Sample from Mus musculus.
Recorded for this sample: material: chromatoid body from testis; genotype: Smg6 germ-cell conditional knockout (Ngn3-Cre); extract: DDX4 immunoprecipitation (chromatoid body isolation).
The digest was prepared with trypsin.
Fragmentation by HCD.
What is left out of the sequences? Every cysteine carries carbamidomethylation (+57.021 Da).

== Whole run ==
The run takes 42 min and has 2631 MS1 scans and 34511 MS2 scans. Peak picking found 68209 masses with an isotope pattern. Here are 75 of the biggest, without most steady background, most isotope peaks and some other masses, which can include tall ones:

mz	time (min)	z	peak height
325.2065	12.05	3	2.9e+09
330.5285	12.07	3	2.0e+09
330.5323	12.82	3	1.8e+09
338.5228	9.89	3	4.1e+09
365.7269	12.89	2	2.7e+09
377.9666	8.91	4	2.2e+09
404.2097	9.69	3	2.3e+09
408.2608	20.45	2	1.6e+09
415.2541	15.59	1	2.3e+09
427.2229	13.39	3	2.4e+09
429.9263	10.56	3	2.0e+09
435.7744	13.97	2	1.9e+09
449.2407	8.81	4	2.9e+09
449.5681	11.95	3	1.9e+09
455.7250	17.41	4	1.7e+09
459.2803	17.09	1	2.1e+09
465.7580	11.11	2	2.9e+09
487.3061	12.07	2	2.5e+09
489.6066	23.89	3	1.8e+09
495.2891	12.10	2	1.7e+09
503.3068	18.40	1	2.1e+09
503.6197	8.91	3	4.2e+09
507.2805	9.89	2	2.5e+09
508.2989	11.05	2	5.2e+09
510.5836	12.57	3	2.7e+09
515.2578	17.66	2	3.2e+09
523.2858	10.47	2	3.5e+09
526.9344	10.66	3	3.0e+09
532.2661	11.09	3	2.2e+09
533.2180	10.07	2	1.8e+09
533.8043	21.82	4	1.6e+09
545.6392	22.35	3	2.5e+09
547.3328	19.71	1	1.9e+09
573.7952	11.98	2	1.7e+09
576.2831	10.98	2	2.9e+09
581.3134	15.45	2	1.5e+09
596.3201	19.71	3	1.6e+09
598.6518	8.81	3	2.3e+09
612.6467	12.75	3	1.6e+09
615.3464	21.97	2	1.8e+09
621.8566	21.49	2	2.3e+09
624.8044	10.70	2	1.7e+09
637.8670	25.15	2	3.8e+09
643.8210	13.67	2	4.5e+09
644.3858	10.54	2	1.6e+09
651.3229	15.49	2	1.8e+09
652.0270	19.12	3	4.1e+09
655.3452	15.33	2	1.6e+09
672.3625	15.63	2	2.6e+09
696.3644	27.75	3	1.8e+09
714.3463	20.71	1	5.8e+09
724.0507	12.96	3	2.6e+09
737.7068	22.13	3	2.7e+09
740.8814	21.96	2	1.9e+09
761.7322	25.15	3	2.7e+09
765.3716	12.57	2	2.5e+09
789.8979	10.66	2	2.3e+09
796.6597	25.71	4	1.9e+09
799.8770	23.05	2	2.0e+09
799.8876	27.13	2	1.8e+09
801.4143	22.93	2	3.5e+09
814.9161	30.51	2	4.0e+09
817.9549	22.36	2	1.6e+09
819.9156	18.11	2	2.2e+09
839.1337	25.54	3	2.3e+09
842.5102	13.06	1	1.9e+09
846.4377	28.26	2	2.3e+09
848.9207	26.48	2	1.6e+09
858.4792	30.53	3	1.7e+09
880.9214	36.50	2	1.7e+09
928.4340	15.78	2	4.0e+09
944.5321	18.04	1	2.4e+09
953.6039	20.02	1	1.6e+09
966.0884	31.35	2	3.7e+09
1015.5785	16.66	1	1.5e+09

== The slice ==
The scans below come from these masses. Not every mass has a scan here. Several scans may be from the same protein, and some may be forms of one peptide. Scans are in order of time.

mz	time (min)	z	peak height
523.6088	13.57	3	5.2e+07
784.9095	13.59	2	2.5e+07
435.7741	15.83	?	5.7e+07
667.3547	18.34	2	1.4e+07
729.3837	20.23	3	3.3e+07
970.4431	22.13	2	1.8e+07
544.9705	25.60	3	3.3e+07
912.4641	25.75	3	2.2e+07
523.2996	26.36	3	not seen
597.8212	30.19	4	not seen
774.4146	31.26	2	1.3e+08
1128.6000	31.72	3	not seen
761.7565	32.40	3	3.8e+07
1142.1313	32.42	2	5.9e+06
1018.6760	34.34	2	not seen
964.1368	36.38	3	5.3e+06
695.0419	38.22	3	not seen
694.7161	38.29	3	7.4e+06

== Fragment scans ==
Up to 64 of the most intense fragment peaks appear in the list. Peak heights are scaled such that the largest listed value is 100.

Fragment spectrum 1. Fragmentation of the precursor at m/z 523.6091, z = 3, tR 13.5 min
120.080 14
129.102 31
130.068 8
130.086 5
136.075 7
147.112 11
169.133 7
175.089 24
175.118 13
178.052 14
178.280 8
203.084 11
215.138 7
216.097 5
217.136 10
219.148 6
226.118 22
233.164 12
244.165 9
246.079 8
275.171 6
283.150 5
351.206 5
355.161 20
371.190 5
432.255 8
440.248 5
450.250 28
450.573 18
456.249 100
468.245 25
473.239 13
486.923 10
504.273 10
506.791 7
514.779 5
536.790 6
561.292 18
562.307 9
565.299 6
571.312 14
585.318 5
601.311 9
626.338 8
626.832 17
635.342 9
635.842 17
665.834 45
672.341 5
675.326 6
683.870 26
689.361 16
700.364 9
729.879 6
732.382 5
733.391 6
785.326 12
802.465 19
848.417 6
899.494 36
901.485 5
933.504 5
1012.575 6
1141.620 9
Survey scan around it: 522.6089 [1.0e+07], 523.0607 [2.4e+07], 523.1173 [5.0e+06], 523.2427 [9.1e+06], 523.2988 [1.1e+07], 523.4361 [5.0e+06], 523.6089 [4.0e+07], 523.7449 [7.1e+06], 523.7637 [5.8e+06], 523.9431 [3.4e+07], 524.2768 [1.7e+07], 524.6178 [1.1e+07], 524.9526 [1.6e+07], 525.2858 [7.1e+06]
Assignments:
y(1)	175.12
y(3)	432.26
y(4)	561.29
y(5)	689.36
y(7)	899.49
y(7)++	450.25
y(8)	1012.58
y(8)++	506.79
y(9)	1141.62
y(9)++	571.31
y(10)++	635.34
y(11)++	683.87
y(11)+++	456.25
b(2)	203.08
y(9)-H2O++	562.31
y(10)-H2O++	626.34
y(10)-NH3++	626.83
a(2)	175.09
internal PQE	355.16
internal QEL	371.19
internal PQEL	468.25
internal PQELP	565.30
Likeliest peptide: MAPQELPLQEKER
Confidence in the match: high
Protein: DNA repair protein XRCC4 (Xrcc4, Q924T3)

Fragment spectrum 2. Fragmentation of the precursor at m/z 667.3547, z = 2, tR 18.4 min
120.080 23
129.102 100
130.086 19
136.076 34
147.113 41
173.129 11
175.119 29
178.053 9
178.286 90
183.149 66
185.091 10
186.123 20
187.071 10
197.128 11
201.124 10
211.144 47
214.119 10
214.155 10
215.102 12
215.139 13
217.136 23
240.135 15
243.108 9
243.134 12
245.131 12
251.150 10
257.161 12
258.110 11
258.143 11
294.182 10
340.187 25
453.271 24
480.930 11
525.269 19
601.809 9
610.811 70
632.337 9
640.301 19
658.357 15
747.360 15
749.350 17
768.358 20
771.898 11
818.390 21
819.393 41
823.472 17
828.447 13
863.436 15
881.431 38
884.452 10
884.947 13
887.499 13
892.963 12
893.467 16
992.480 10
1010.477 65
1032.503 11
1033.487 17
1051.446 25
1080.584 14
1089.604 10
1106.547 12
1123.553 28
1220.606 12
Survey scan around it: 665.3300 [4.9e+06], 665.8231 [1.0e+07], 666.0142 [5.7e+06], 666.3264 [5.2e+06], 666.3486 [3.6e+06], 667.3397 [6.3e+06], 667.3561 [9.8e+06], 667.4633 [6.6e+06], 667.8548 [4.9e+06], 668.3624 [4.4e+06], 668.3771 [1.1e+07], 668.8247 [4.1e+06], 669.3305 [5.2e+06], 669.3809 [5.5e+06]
Assignments:
y(1)	147.11
y(4)	525.27
y(5)	640.30
y(6)	768.36
y(7)	881.43
y(8)	1010.48
y(9)	1123.55
y(10)	1220.61
y(10)++	610.81
b(2)	211.14
b(4)	453.27
y(1)-H2O	129.10
y(1)-NH3	130.09
y(2)-H2O	257.16
y(2)-NH3	258.14
y(7)-H2O	863.44
y(8)-H2O	992.48
y(9)-NH3	1106.55
y(10)-H2O++	601.81
a(2)	183.15
precursor-H2O++	658.36
internal IE-CO	215.14
internal IE	243.13
internal PIE	340.19
imm. Y	136.08
Likeliest peptide: LPIELQDSYQK
Confidence in the match: high
Protein: Pyridoxal phosphate phosphatase PHOSPHO2 (Phospho2, Q9D9M5)

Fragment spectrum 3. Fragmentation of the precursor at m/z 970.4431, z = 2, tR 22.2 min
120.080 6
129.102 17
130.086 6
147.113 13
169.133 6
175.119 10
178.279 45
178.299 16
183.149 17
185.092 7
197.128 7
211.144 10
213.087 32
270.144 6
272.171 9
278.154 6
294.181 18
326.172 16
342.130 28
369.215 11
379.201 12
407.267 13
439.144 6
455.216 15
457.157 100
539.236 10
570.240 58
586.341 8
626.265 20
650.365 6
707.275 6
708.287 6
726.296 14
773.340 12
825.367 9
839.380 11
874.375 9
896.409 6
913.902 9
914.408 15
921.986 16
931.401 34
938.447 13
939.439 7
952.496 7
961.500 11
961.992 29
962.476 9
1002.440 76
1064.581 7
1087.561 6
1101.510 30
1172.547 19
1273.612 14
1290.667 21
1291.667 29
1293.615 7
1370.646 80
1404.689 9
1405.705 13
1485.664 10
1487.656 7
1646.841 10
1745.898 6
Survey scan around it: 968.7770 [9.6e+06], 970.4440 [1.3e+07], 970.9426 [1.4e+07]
Assignments:
y(1)	147.11
y(2)	278.15
y(3)	379.20
y(4)	539.24
y(5)	626.27
y(6)	773.34
y(7)	874.38
y(8)	931.40
y(9)	1002.44
y(10)	1101.51
y(11)	1172.55
y(13)	1370.65
y(14)	1485.66
y(17)++	913.90
b(2)	211.14
b(3)	326.17
b(4)	455.22
b(5)	570.24
b(8)	839.38
b(9)	938.45
y(1)-H2O	129.10
y(1)-NH3	130.09
a(2)	183.15
internal PD-CO	185.09
internal PD	213.09
internal PTA	270.14
internal PDE	342.13
internal PTAV	369.22
internal PDED	457.16
imm. F	120.08
y(17)++ iso1	914.41
Likeliest peptide: LPDEDPTAVAGTFSCTMK
Confidence in the match: high
Protein: Coatomer subunit gamma-2 (Copg2, Q9QXK3)

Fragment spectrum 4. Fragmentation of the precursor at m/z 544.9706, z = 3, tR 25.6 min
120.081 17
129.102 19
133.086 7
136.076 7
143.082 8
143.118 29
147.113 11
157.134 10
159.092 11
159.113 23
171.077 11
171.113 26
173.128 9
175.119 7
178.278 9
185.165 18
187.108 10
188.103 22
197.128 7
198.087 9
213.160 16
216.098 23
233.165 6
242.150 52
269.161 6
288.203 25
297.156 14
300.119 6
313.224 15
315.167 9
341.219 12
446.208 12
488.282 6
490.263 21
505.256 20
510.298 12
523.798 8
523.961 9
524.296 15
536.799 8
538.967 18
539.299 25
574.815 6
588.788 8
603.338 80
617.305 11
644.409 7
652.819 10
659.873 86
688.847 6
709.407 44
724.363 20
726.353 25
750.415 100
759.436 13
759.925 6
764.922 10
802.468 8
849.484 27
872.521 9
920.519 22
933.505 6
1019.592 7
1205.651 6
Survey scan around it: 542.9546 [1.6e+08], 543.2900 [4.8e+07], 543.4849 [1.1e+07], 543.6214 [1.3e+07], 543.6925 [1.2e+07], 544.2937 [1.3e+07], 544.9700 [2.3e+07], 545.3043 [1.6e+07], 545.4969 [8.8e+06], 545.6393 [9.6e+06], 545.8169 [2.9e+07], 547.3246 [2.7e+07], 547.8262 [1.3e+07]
Assignments:
y(1)	147.11
y(5)	644.41
y(6)	759.44
y(7)	872.52
y(8)	1019.59
y(8)++	510.30
y(9)++	574.82
y(10)	1205.65
y(11)++	659.87
y(12)++	709.41
y(13)++	759.93
b(2)	216.10
b(3)	315.17
y(1)-H2O	129.10
b(2)-H2O	198.09
b(3)-H2O	297.16
a(2)	188.10
precursor-H2O+++	538.97
precursor-NH3+++	539.30
imm. F	120.08
Likeliest peptide: NTVLGEFIDKQLQK
Confidence in the match: high
Protein: Pyridoxal phosphate phosphatase PHOSPHO2 (Phospho2, Q9D9M5)

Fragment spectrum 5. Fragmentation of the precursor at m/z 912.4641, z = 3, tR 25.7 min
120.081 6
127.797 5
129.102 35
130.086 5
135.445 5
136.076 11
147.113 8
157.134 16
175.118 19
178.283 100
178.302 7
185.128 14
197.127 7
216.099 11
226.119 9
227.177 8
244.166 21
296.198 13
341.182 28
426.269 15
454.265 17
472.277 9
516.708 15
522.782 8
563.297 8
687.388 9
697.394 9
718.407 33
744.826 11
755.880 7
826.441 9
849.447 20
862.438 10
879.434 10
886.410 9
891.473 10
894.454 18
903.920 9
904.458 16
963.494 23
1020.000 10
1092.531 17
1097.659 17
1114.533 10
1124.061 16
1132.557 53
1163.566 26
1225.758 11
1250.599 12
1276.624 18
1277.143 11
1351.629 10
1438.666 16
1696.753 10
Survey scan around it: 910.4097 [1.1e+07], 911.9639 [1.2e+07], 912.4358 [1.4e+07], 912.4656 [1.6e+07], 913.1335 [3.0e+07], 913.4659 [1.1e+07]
Assignments:
y(1)	175.12
y(6)	718.41
y(7)	849.45
y(8)	963.49
y(9)	1092.53
y(10)	1163.57
y(11)	1250.60
y(12)	1351.63
y(13)	1438.67
y(15)	1696.75
y(18)++	1020.00
y(20)++	1132.56
b(2)	185.13
b(5)	472.28
b(7)	697.39
y(16)-H2O++	903.92
y(20)-NH3++	1124.06
b(4)-H2O	341.18
b(5)-H2O	454.27
a(2)	157.13
a(3)	244.17
internal PQ	226.12
Likeliest peptide: LASSLPQTLKEESTSAENMSLETLR
Confidence in the match: high
Protein: DNA repair protein XRCC4 (Xrcc4, Q924T3)

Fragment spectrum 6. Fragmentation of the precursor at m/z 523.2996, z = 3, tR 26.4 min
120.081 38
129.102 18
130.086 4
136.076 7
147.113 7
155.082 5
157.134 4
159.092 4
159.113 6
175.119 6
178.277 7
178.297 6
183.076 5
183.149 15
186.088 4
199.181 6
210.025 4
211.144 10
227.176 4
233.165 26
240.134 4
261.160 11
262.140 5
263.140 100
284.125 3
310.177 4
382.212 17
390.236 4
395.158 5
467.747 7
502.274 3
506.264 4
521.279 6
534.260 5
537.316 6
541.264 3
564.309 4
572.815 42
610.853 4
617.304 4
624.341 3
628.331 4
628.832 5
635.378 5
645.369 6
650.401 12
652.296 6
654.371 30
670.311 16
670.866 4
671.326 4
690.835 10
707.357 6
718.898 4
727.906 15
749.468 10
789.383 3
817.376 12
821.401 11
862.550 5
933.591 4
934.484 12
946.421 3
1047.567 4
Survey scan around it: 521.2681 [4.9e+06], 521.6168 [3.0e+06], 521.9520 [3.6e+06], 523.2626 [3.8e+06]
Assignments:
y(1)	147.11
y(4)	537.32
y(5)	650.40
y(6)	749.47
y(7)	862.55
y(8)	933.59
y(11)++	610.85
y(12)++	654.37
y(13)++	727.91
b(2)	261.16
b(5)	506.26
y(1)-H2O	129.10
y(1)-NH3	130.09
y(12)-H2O++	645.37
y(13)-H2O++	718.90
a(2)	233.17
imm. F	120.08
Likeliest peptide: IFSSAEALVLSFRK
Confidence in the match: high
Protein: Ubiquitin-protein ligase E3A (Ube3a, O08759)

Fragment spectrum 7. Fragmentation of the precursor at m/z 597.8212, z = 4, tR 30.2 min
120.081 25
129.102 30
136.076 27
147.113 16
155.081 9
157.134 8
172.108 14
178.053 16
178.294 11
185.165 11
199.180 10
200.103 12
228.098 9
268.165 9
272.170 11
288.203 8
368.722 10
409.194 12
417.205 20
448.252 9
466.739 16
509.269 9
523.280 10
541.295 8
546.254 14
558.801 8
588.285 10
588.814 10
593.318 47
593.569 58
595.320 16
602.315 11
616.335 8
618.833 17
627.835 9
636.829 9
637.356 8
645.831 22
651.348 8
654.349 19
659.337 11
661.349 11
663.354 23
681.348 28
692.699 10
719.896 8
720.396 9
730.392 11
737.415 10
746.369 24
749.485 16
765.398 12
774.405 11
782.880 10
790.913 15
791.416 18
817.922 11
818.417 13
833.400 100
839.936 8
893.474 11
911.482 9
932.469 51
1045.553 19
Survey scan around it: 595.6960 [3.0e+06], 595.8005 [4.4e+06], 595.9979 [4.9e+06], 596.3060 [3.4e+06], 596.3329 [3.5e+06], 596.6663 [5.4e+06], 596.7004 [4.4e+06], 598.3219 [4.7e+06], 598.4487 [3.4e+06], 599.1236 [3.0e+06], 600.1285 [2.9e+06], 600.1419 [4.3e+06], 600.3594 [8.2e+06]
Assignments:
y(1)	147.11
y(3)	409.19
y(4)	546.25
y(5)	659.34
y(6)	746.37
y(7)	833.40
y(7)++	417.21
y(8)	932.47
y(8)++	466.74
y(9)	1045.55
y(9)++	523.28
y(10)++	558.80
y(11)++	602.32
y(12)++	645.83
y(13)++	681.35
y(15)++	774.41
y(16)++	817.92
y(20)+++	692.70
y(21)+++	730.39
b(2)	200.10
y(1)-H2O	129.10
y(12)-H2O++	636.83
y(15)-H2O++	765.40
b(5)-H2O	509.27
b(7)-NH3	737.42
b(7)-H2O++	368.72
b(9)-NH3	911.48
b(11)-NH3++	541.30
b(13)-H2O++	627.84
b(14)-H2O++	663.35
b(15)-H2O++	719.90
b(15)-NH3++	720.40
a(2)	172.11
precursor-NH3++++	593.57
y(16)++ iso1	818.42
Likeliest peptide: QAIVDKVSSVASSALVSSLHMMK
Confidence in the match: high
Protein: Coatomer subunit gamma-2 (Copg2, Q9QXK3)

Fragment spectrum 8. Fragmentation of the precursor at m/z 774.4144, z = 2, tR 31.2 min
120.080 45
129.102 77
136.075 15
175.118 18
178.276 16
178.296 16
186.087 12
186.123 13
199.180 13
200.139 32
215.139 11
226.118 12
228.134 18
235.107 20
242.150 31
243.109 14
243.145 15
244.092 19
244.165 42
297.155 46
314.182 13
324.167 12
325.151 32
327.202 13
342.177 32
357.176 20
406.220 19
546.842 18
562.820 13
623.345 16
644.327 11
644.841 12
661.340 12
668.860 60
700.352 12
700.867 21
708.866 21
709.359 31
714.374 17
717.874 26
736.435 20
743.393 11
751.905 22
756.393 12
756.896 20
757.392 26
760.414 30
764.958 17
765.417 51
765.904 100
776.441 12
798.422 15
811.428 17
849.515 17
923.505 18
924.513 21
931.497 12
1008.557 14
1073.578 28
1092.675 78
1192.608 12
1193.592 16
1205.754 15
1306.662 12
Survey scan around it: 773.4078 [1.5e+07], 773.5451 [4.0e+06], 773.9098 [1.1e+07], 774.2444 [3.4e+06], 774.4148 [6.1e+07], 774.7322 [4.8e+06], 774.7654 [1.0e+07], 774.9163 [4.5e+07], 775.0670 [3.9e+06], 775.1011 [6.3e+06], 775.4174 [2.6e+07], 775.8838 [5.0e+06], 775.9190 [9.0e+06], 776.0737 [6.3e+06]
Assignments:
y(2)	244.17
y(6)	757.39
y(11)	1306.66
y(1)-H2O	129.10
b(11)-NH3++	644.33
precursor-H2O++	765.42
precursor-NH3++	765.90
imm. Y	136.08
Likeliest peptide: KLSYAEVCQKPPK
Confidence in the match: low
Protein: La-related protein 4 (Larp4, Q8BWW4), if the peptide is right

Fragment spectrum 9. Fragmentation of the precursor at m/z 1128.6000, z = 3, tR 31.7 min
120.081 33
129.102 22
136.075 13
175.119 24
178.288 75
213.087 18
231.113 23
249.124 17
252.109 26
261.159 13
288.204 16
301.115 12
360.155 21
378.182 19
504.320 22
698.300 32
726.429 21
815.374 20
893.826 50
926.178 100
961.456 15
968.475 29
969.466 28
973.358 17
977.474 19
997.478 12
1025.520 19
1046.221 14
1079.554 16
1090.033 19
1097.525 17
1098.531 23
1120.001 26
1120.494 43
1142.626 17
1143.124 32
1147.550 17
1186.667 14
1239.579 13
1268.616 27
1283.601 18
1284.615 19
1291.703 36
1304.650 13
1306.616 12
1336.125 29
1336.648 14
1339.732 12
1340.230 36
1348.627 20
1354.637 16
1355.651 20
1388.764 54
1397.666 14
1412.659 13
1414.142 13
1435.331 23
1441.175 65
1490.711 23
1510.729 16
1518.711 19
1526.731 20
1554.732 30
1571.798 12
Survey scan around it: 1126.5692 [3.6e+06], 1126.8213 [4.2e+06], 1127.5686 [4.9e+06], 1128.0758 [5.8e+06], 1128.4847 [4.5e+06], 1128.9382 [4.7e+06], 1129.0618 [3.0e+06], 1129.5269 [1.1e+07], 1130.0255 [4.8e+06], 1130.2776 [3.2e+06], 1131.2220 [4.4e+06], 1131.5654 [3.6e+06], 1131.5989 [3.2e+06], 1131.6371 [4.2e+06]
Assignments:
y(4)	504.32
y(14)	1571.80
y(21)++	1143.12
y(24)++	1291.70
y(25)++	1340.23
y(26)++	1388.76
b(2)	249.12
y(1)-H2O	129.10
b(2)-H2O	231.11
b(3)-H2O	378.18
imm. F	120.08
imm. Y	136.08
Likeliest peptide: FTFPDPPPLSPPVLGLHGVTFGYEGQ[+0.9840]KPLFK
Confidence in the match: low
Protein: ATP-binding cassette sub-family F member 1 (Abcf1, Q6P542), if the peptide is right

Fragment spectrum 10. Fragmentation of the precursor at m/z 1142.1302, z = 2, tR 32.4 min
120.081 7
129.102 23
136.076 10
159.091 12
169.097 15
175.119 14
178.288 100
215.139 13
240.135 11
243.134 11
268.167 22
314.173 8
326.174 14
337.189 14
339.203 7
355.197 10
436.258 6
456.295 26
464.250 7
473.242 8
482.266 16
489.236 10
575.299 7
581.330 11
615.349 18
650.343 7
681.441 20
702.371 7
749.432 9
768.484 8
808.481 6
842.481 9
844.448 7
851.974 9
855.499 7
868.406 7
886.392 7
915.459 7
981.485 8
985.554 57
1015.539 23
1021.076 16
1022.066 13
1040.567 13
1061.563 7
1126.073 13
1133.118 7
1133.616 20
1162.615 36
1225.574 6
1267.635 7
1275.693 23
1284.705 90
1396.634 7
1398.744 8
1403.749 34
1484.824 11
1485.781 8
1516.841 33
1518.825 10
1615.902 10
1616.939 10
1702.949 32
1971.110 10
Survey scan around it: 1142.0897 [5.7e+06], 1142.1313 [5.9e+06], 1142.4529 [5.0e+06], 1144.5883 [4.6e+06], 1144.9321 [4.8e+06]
Assignments:
y(1)	175.12
y(4)	456.30
y(6)	681.44
y(7)	768.48
y(8)	855.50
y(9)	1015.54
y(10)	1162.62
y(11)	1275.69
y(12)	1403.75
y(12)++	702.37
y(13)	1516.84
y(14)	1615.90
y(15)	1702.95
y(15)++	851.97
y(18)++	985.55
y(19)++	1021.08
b(2)	243.13
b(3)	314.17
b(5)	482.27
b(6)	581.33
b(5)-H2O	464.25
b(7)-H2O	650.34
b(8)-H2O	749.43
a(2)	215.14
precursor-H2O++	1133.12
precursor-NH3++	1133.62
internal AP	169.10
internal APA	240.14
internal PAV	268.17
internal APAV	339.20
internal PAVS	355.20
imm. F	120.08
Likeliest peptide: ELAPAVSVLQLFCSSPKPALR
Confidence in the match: high
Protein: Coatomer subunit gamma-2 (Copg2, Q9QXK3)

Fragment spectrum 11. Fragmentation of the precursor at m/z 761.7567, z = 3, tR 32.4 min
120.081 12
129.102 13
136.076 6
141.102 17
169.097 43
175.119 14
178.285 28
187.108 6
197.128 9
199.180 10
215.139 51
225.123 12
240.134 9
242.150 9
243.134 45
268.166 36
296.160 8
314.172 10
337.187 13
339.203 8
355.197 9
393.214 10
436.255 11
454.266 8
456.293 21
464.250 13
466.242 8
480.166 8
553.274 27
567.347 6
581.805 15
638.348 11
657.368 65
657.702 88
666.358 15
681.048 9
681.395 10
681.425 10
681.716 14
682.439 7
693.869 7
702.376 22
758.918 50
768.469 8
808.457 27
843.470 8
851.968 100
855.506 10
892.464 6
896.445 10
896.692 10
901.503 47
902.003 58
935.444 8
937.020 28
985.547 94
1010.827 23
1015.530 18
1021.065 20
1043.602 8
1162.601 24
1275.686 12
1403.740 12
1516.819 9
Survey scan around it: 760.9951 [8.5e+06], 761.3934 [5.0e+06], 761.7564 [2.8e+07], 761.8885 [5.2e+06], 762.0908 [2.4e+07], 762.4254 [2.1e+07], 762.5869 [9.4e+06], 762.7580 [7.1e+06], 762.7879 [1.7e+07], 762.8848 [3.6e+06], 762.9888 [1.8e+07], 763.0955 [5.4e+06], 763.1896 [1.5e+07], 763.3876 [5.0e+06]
The same neutral mass as scan 10, in a different charge state and at about the same time. Shared peaks include that scan's y(10), y(11), y(12), y(12)++, y(13), y(15)++, y(18)++ and y(19)++.
Assignments:
y(1)	175.12
y(4)	456.29
y(7)	768.47
y(8)	855.51
y(9)	1015.53
y(10)	1162.60
y(10)++	581.81
y(11)	1275.69
y(11)++	638.35
y(12)	1403.74
y(12)++	702.38
y(13)	1516.82
y(13)++	758.92
y(14)++	808.46
y(15)++	851.97
y(16)++	901.50
y(17)++	937.02
y(18)++	985.55
y(18)+++	657.37
y(19)++	1021.07
y(19)+++	681.05
b(2)	243.13
b(3)	314.17
y(12)-NH3++	693.87
b(2)-H2O	225.12
b(3)-H2O	296.16
b(4)-H2O	393.21
b(5)-H2O	464.25
a(2)	215.14
internal AP-CO	141.10
internal AP	169.10
internal VS	187.11
internal APA	240.13
internal LQ	242.15
internal PAV	268.17
internal APAV	339.20
internal PAVS	355.20
internal PAVSV	454.27
internal PAVSVL	567.35
imm. F	120.08
y(18)+++ iso1	657.70
y(16)++ iso1	902.00
Likeliest peptide: ELAPAVSVLQLFCSSPKPALR
Confidence in the match: high
Protein: Coatomer subunit gamma-2 (Copg2, Q9QXK3)

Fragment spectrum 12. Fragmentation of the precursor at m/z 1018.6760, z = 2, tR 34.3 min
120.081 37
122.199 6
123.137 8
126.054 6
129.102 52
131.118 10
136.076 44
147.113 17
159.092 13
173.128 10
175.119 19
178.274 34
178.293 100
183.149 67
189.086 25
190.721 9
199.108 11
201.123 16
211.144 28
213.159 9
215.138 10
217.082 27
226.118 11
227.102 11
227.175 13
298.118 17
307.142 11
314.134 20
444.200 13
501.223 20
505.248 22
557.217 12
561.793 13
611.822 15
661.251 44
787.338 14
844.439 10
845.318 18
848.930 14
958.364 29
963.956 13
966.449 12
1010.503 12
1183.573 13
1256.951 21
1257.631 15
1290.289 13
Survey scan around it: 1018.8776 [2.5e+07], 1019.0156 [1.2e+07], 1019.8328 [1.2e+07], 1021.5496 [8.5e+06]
Assignments: no ion series assigned
Likeliest peptide: unidentified

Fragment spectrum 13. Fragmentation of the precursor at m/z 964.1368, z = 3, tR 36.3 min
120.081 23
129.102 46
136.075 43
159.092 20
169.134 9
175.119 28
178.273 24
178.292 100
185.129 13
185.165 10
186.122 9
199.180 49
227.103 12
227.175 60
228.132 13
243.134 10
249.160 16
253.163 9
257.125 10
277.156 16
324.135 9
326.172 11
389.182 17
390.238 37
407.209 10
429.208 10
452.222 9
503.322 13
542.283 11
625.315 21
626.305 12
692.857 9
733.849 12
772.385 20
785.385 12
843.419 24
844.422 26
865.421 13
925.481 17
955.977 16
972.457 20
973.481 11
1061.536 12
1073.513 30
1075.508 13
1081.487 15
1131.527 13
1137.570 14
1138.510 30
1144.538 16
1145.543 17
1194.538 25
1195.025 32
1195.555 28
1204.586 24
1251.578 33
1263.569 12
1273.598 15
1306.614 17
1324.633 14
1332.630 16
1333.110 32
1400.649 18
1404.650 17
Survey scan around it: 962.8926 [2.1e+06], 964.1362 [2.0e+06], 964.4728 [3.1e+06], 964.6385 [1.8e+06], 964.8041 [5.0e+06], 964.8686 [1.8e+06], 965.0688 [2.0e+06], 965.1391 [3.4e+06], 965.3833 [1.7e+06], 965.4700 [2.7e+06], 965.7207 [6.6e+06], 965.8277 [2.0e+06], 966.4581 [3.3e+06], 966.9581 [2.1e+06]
Assignments:
y(1)	175.12
y(3)	407.21
y(5)	625.32
y(6)	772.39
y(7)	843.42
y(8)	972.46
y(9)	1073.51
y(10)	1144.54
y(11)	1273.60
y(12)	1404.65
y(21)++	1194.54
y(23)++	1332.63
b(2)	227.18
b(3)	390.24
b(4)	503.32
b(15)-NH3++	865.42
a(2)	199.18
imm. F	120.08
imm. Y	136.08
y(10) iso1	1145.54
Likeliest peptide: ILYLLNQGEHFGTMEATEAFFAMTR
Confidence in the match: high
Protein: Coatomer subunit gamma-2 (Copg2, Q9QXK3)

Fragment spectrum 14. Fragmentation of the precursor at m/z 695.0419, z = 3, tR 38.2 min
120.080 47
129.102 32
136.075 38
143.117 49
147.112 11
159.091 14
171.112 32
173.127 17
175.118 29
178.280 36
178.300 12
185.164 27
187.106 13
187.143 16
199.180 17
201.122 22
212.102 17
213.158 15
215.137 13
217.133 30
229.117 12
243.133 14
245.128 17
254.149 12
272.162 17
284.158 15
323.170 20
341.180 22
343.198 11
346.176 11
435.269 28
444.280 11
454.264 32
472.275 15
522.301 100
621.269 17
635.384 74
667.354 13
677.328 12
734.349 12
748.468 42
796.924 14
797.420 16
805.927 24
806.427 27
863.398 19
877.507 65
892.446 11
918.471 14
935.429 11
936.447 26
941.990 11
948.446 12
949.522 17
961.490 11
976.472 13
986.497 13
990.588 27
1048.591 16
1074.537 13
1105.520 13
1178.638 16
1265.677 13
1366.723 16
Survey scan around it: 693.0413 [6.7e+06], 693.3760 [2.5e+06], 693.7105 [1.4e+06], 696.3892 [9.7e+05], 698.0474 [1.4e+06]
Assignments:
y(1)	175.12
y(3)	435.27
y(4)	522.30
y(5)	635.38
y(6)	748.47
y(7)	877.51
y(8)	990.59
y(10)	1178.64
y(11)	1265.68
y(12)	1366.72
y(14)++	805.93
b(2)	171.11
b(3)	272.16
b(5)	472.28
b(10)	961.49
y(14)-H2O++	796.92
y(14)-NH3++	797.42
b(3)-H2O	254.15
b(4)-H2O	341.18
b(5)-H2O	454.26
b(11)-H2O	1074.54
a(2)	143.12
a(5)	444.28
internal VT-CO	173.13
internal VT	201.12
internal IE-CO	215.14
internal PF-CO	217.13
internal IE	243.13
internal PF	245.13
internal PFT	346.18
internal PFTSGM	621.27
imm. F	120.08
y(14)++ iso1	806.43
Likeliest peptide: AVTSLPFTSGMIELLSFLR via the M+1 peak
Confidence in the match: fairly high
Protein: Pyridoxal phosphate phosphatase PHOSPHO2 (Phospho2, Q9D9M5)

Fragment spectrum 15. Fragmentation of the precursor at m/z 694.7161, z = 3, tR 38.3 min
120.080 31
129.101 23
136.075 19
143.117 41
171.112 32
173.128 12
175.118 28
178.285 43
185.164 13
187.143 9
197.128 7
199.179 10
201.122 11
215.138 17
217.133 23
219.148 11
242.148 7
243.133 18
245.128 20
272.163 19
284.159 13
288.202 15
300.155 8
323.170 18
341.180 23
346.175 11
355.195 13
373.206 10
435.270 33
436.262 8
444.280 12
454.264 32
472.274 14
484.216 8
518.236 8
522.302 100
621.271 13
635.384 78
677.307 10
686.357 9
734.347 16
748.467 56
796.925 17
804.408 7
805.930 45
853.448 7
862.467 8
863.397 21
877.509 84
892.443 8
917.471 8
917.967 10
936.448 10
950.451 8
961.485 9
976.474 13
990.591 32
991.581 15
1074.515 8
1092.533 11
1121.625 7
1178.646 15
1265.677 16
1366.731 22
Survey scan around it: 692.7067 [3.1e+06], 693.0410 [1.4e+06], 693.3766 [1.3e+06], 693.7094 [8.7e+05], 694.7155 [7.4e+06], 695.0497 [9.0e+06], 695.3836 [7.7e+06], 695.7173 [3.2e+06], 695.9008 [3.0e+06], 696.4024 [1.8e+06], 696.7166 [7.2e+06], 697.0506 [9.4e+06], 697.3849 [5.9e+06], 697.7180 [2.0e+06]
Assignments:
y(1)	175.12
y(2)	288.20
y(3)	435.27
y(4)	522.30
y(5)	635.38
y(6)	748.47
y(7)	877.51
y(8)	990.59
y(9)	1121.63
y(10)	1178.65
y(11)	1265.68
y(12)	1366.73
y(14)++	805.93
y(15)++	862.47
b(2)	171.11
b(3)	272.16
b(5)	472.27
b(10)	961.49
b(11)	1092.53
y(14)-H2O++	796.93
b(4)-H2O	341.18
b(5)-H2O	454.26
b(11)-H2O	1074.52
a(2)	143.12
a(5)	444.28
internal VT-CO	173.13
internal VT	201.12
internal IE-CO	215.14
internal PF-CO	217.13
internal IE	243.13
internal PF	245.13
internal PFT	346.18
internal PFTSGM	621.27
imm. F	120.08
Likeliest peptide: AVTSLPFTSGMIELLSFLR
Confidence in the match: high
Protein: Pyridoxal phosphate phosphatase PHOSPHO2 (Phospho2, Q9D9M5)

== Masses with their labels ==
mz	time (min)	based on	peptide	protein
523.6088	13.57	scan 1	MAPQELPLQEKER	Xrcc4
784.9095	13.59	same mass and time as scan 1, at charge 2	MAPQELPLQEKER	Xrcc4
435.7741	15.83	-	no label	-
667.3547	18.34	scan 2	LPIELQDSYQK	Phospho2
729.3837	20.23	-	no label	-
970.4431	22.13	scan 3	LPDEDPTAVAGTFSCTMK	Copg2
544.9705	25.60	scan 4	NTVLGEFIDKQLQK	Phospho2
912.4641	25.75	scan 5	LASSLPQTLKEESTSAENMSLETLR	Xrcc4
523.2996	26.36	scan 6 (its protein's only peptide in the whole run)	IFSSAEALVLSFRK	Ube3a (rests on one peptide)
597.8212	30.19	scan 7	QAIVDKVSSVASSALVSSLHMMK	Copg2
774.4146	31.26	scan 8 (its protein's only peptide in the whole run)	KLSYAEVCQKPPK (uncertain)	Larp4, if the peptide is right (rests on one peptide)
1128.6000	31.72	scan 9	FTFPDPPPLSPPVLGLHGVTFGYEGQ[+0.9840]KPLFK (only a guess)	Abcf1, if the peptide is right
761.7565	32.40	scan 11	ELAPAVSVLQLFCSSPKPALR	Copg2
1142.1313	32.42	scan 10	ELAPAVSVLQLFCSSPKPALR	Copg2
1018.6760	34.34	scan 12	no label	-
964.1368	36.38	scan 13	ILYLLNQGEHFGTMEATEAFFAMTR	Copg2
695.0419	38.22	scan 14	AVTSLPFTSGMIELLSFLR via the M+1 peak	Phospho2
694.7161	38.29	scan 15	AVTSLPFTSGMIELLSFLR	Phospho2

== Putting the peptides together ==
- Scans 1 and 5: 2 peptides of DNA repair protein XRCC4 (Xrcc4, Q924T3). These scans cover residues 280-317 of its 326 residues.
- Scans 2, 4, 14 and 15: 3 peptides of Pyridoxal phosphate phosphatase PHOSPHO2 (Phospho2, Q9D9M5). These scans cover residues 31-41, 68-86 and 154-167 of its 241 residues.
- Scans 3, 7, 10, 11 and 13: 4 peptides of Coatomer subunit gamma-2 (Copg2, Q9QXK3). These scans cover residues 51-75, 146-168, 284-304 and 709-726 of its 871 residues.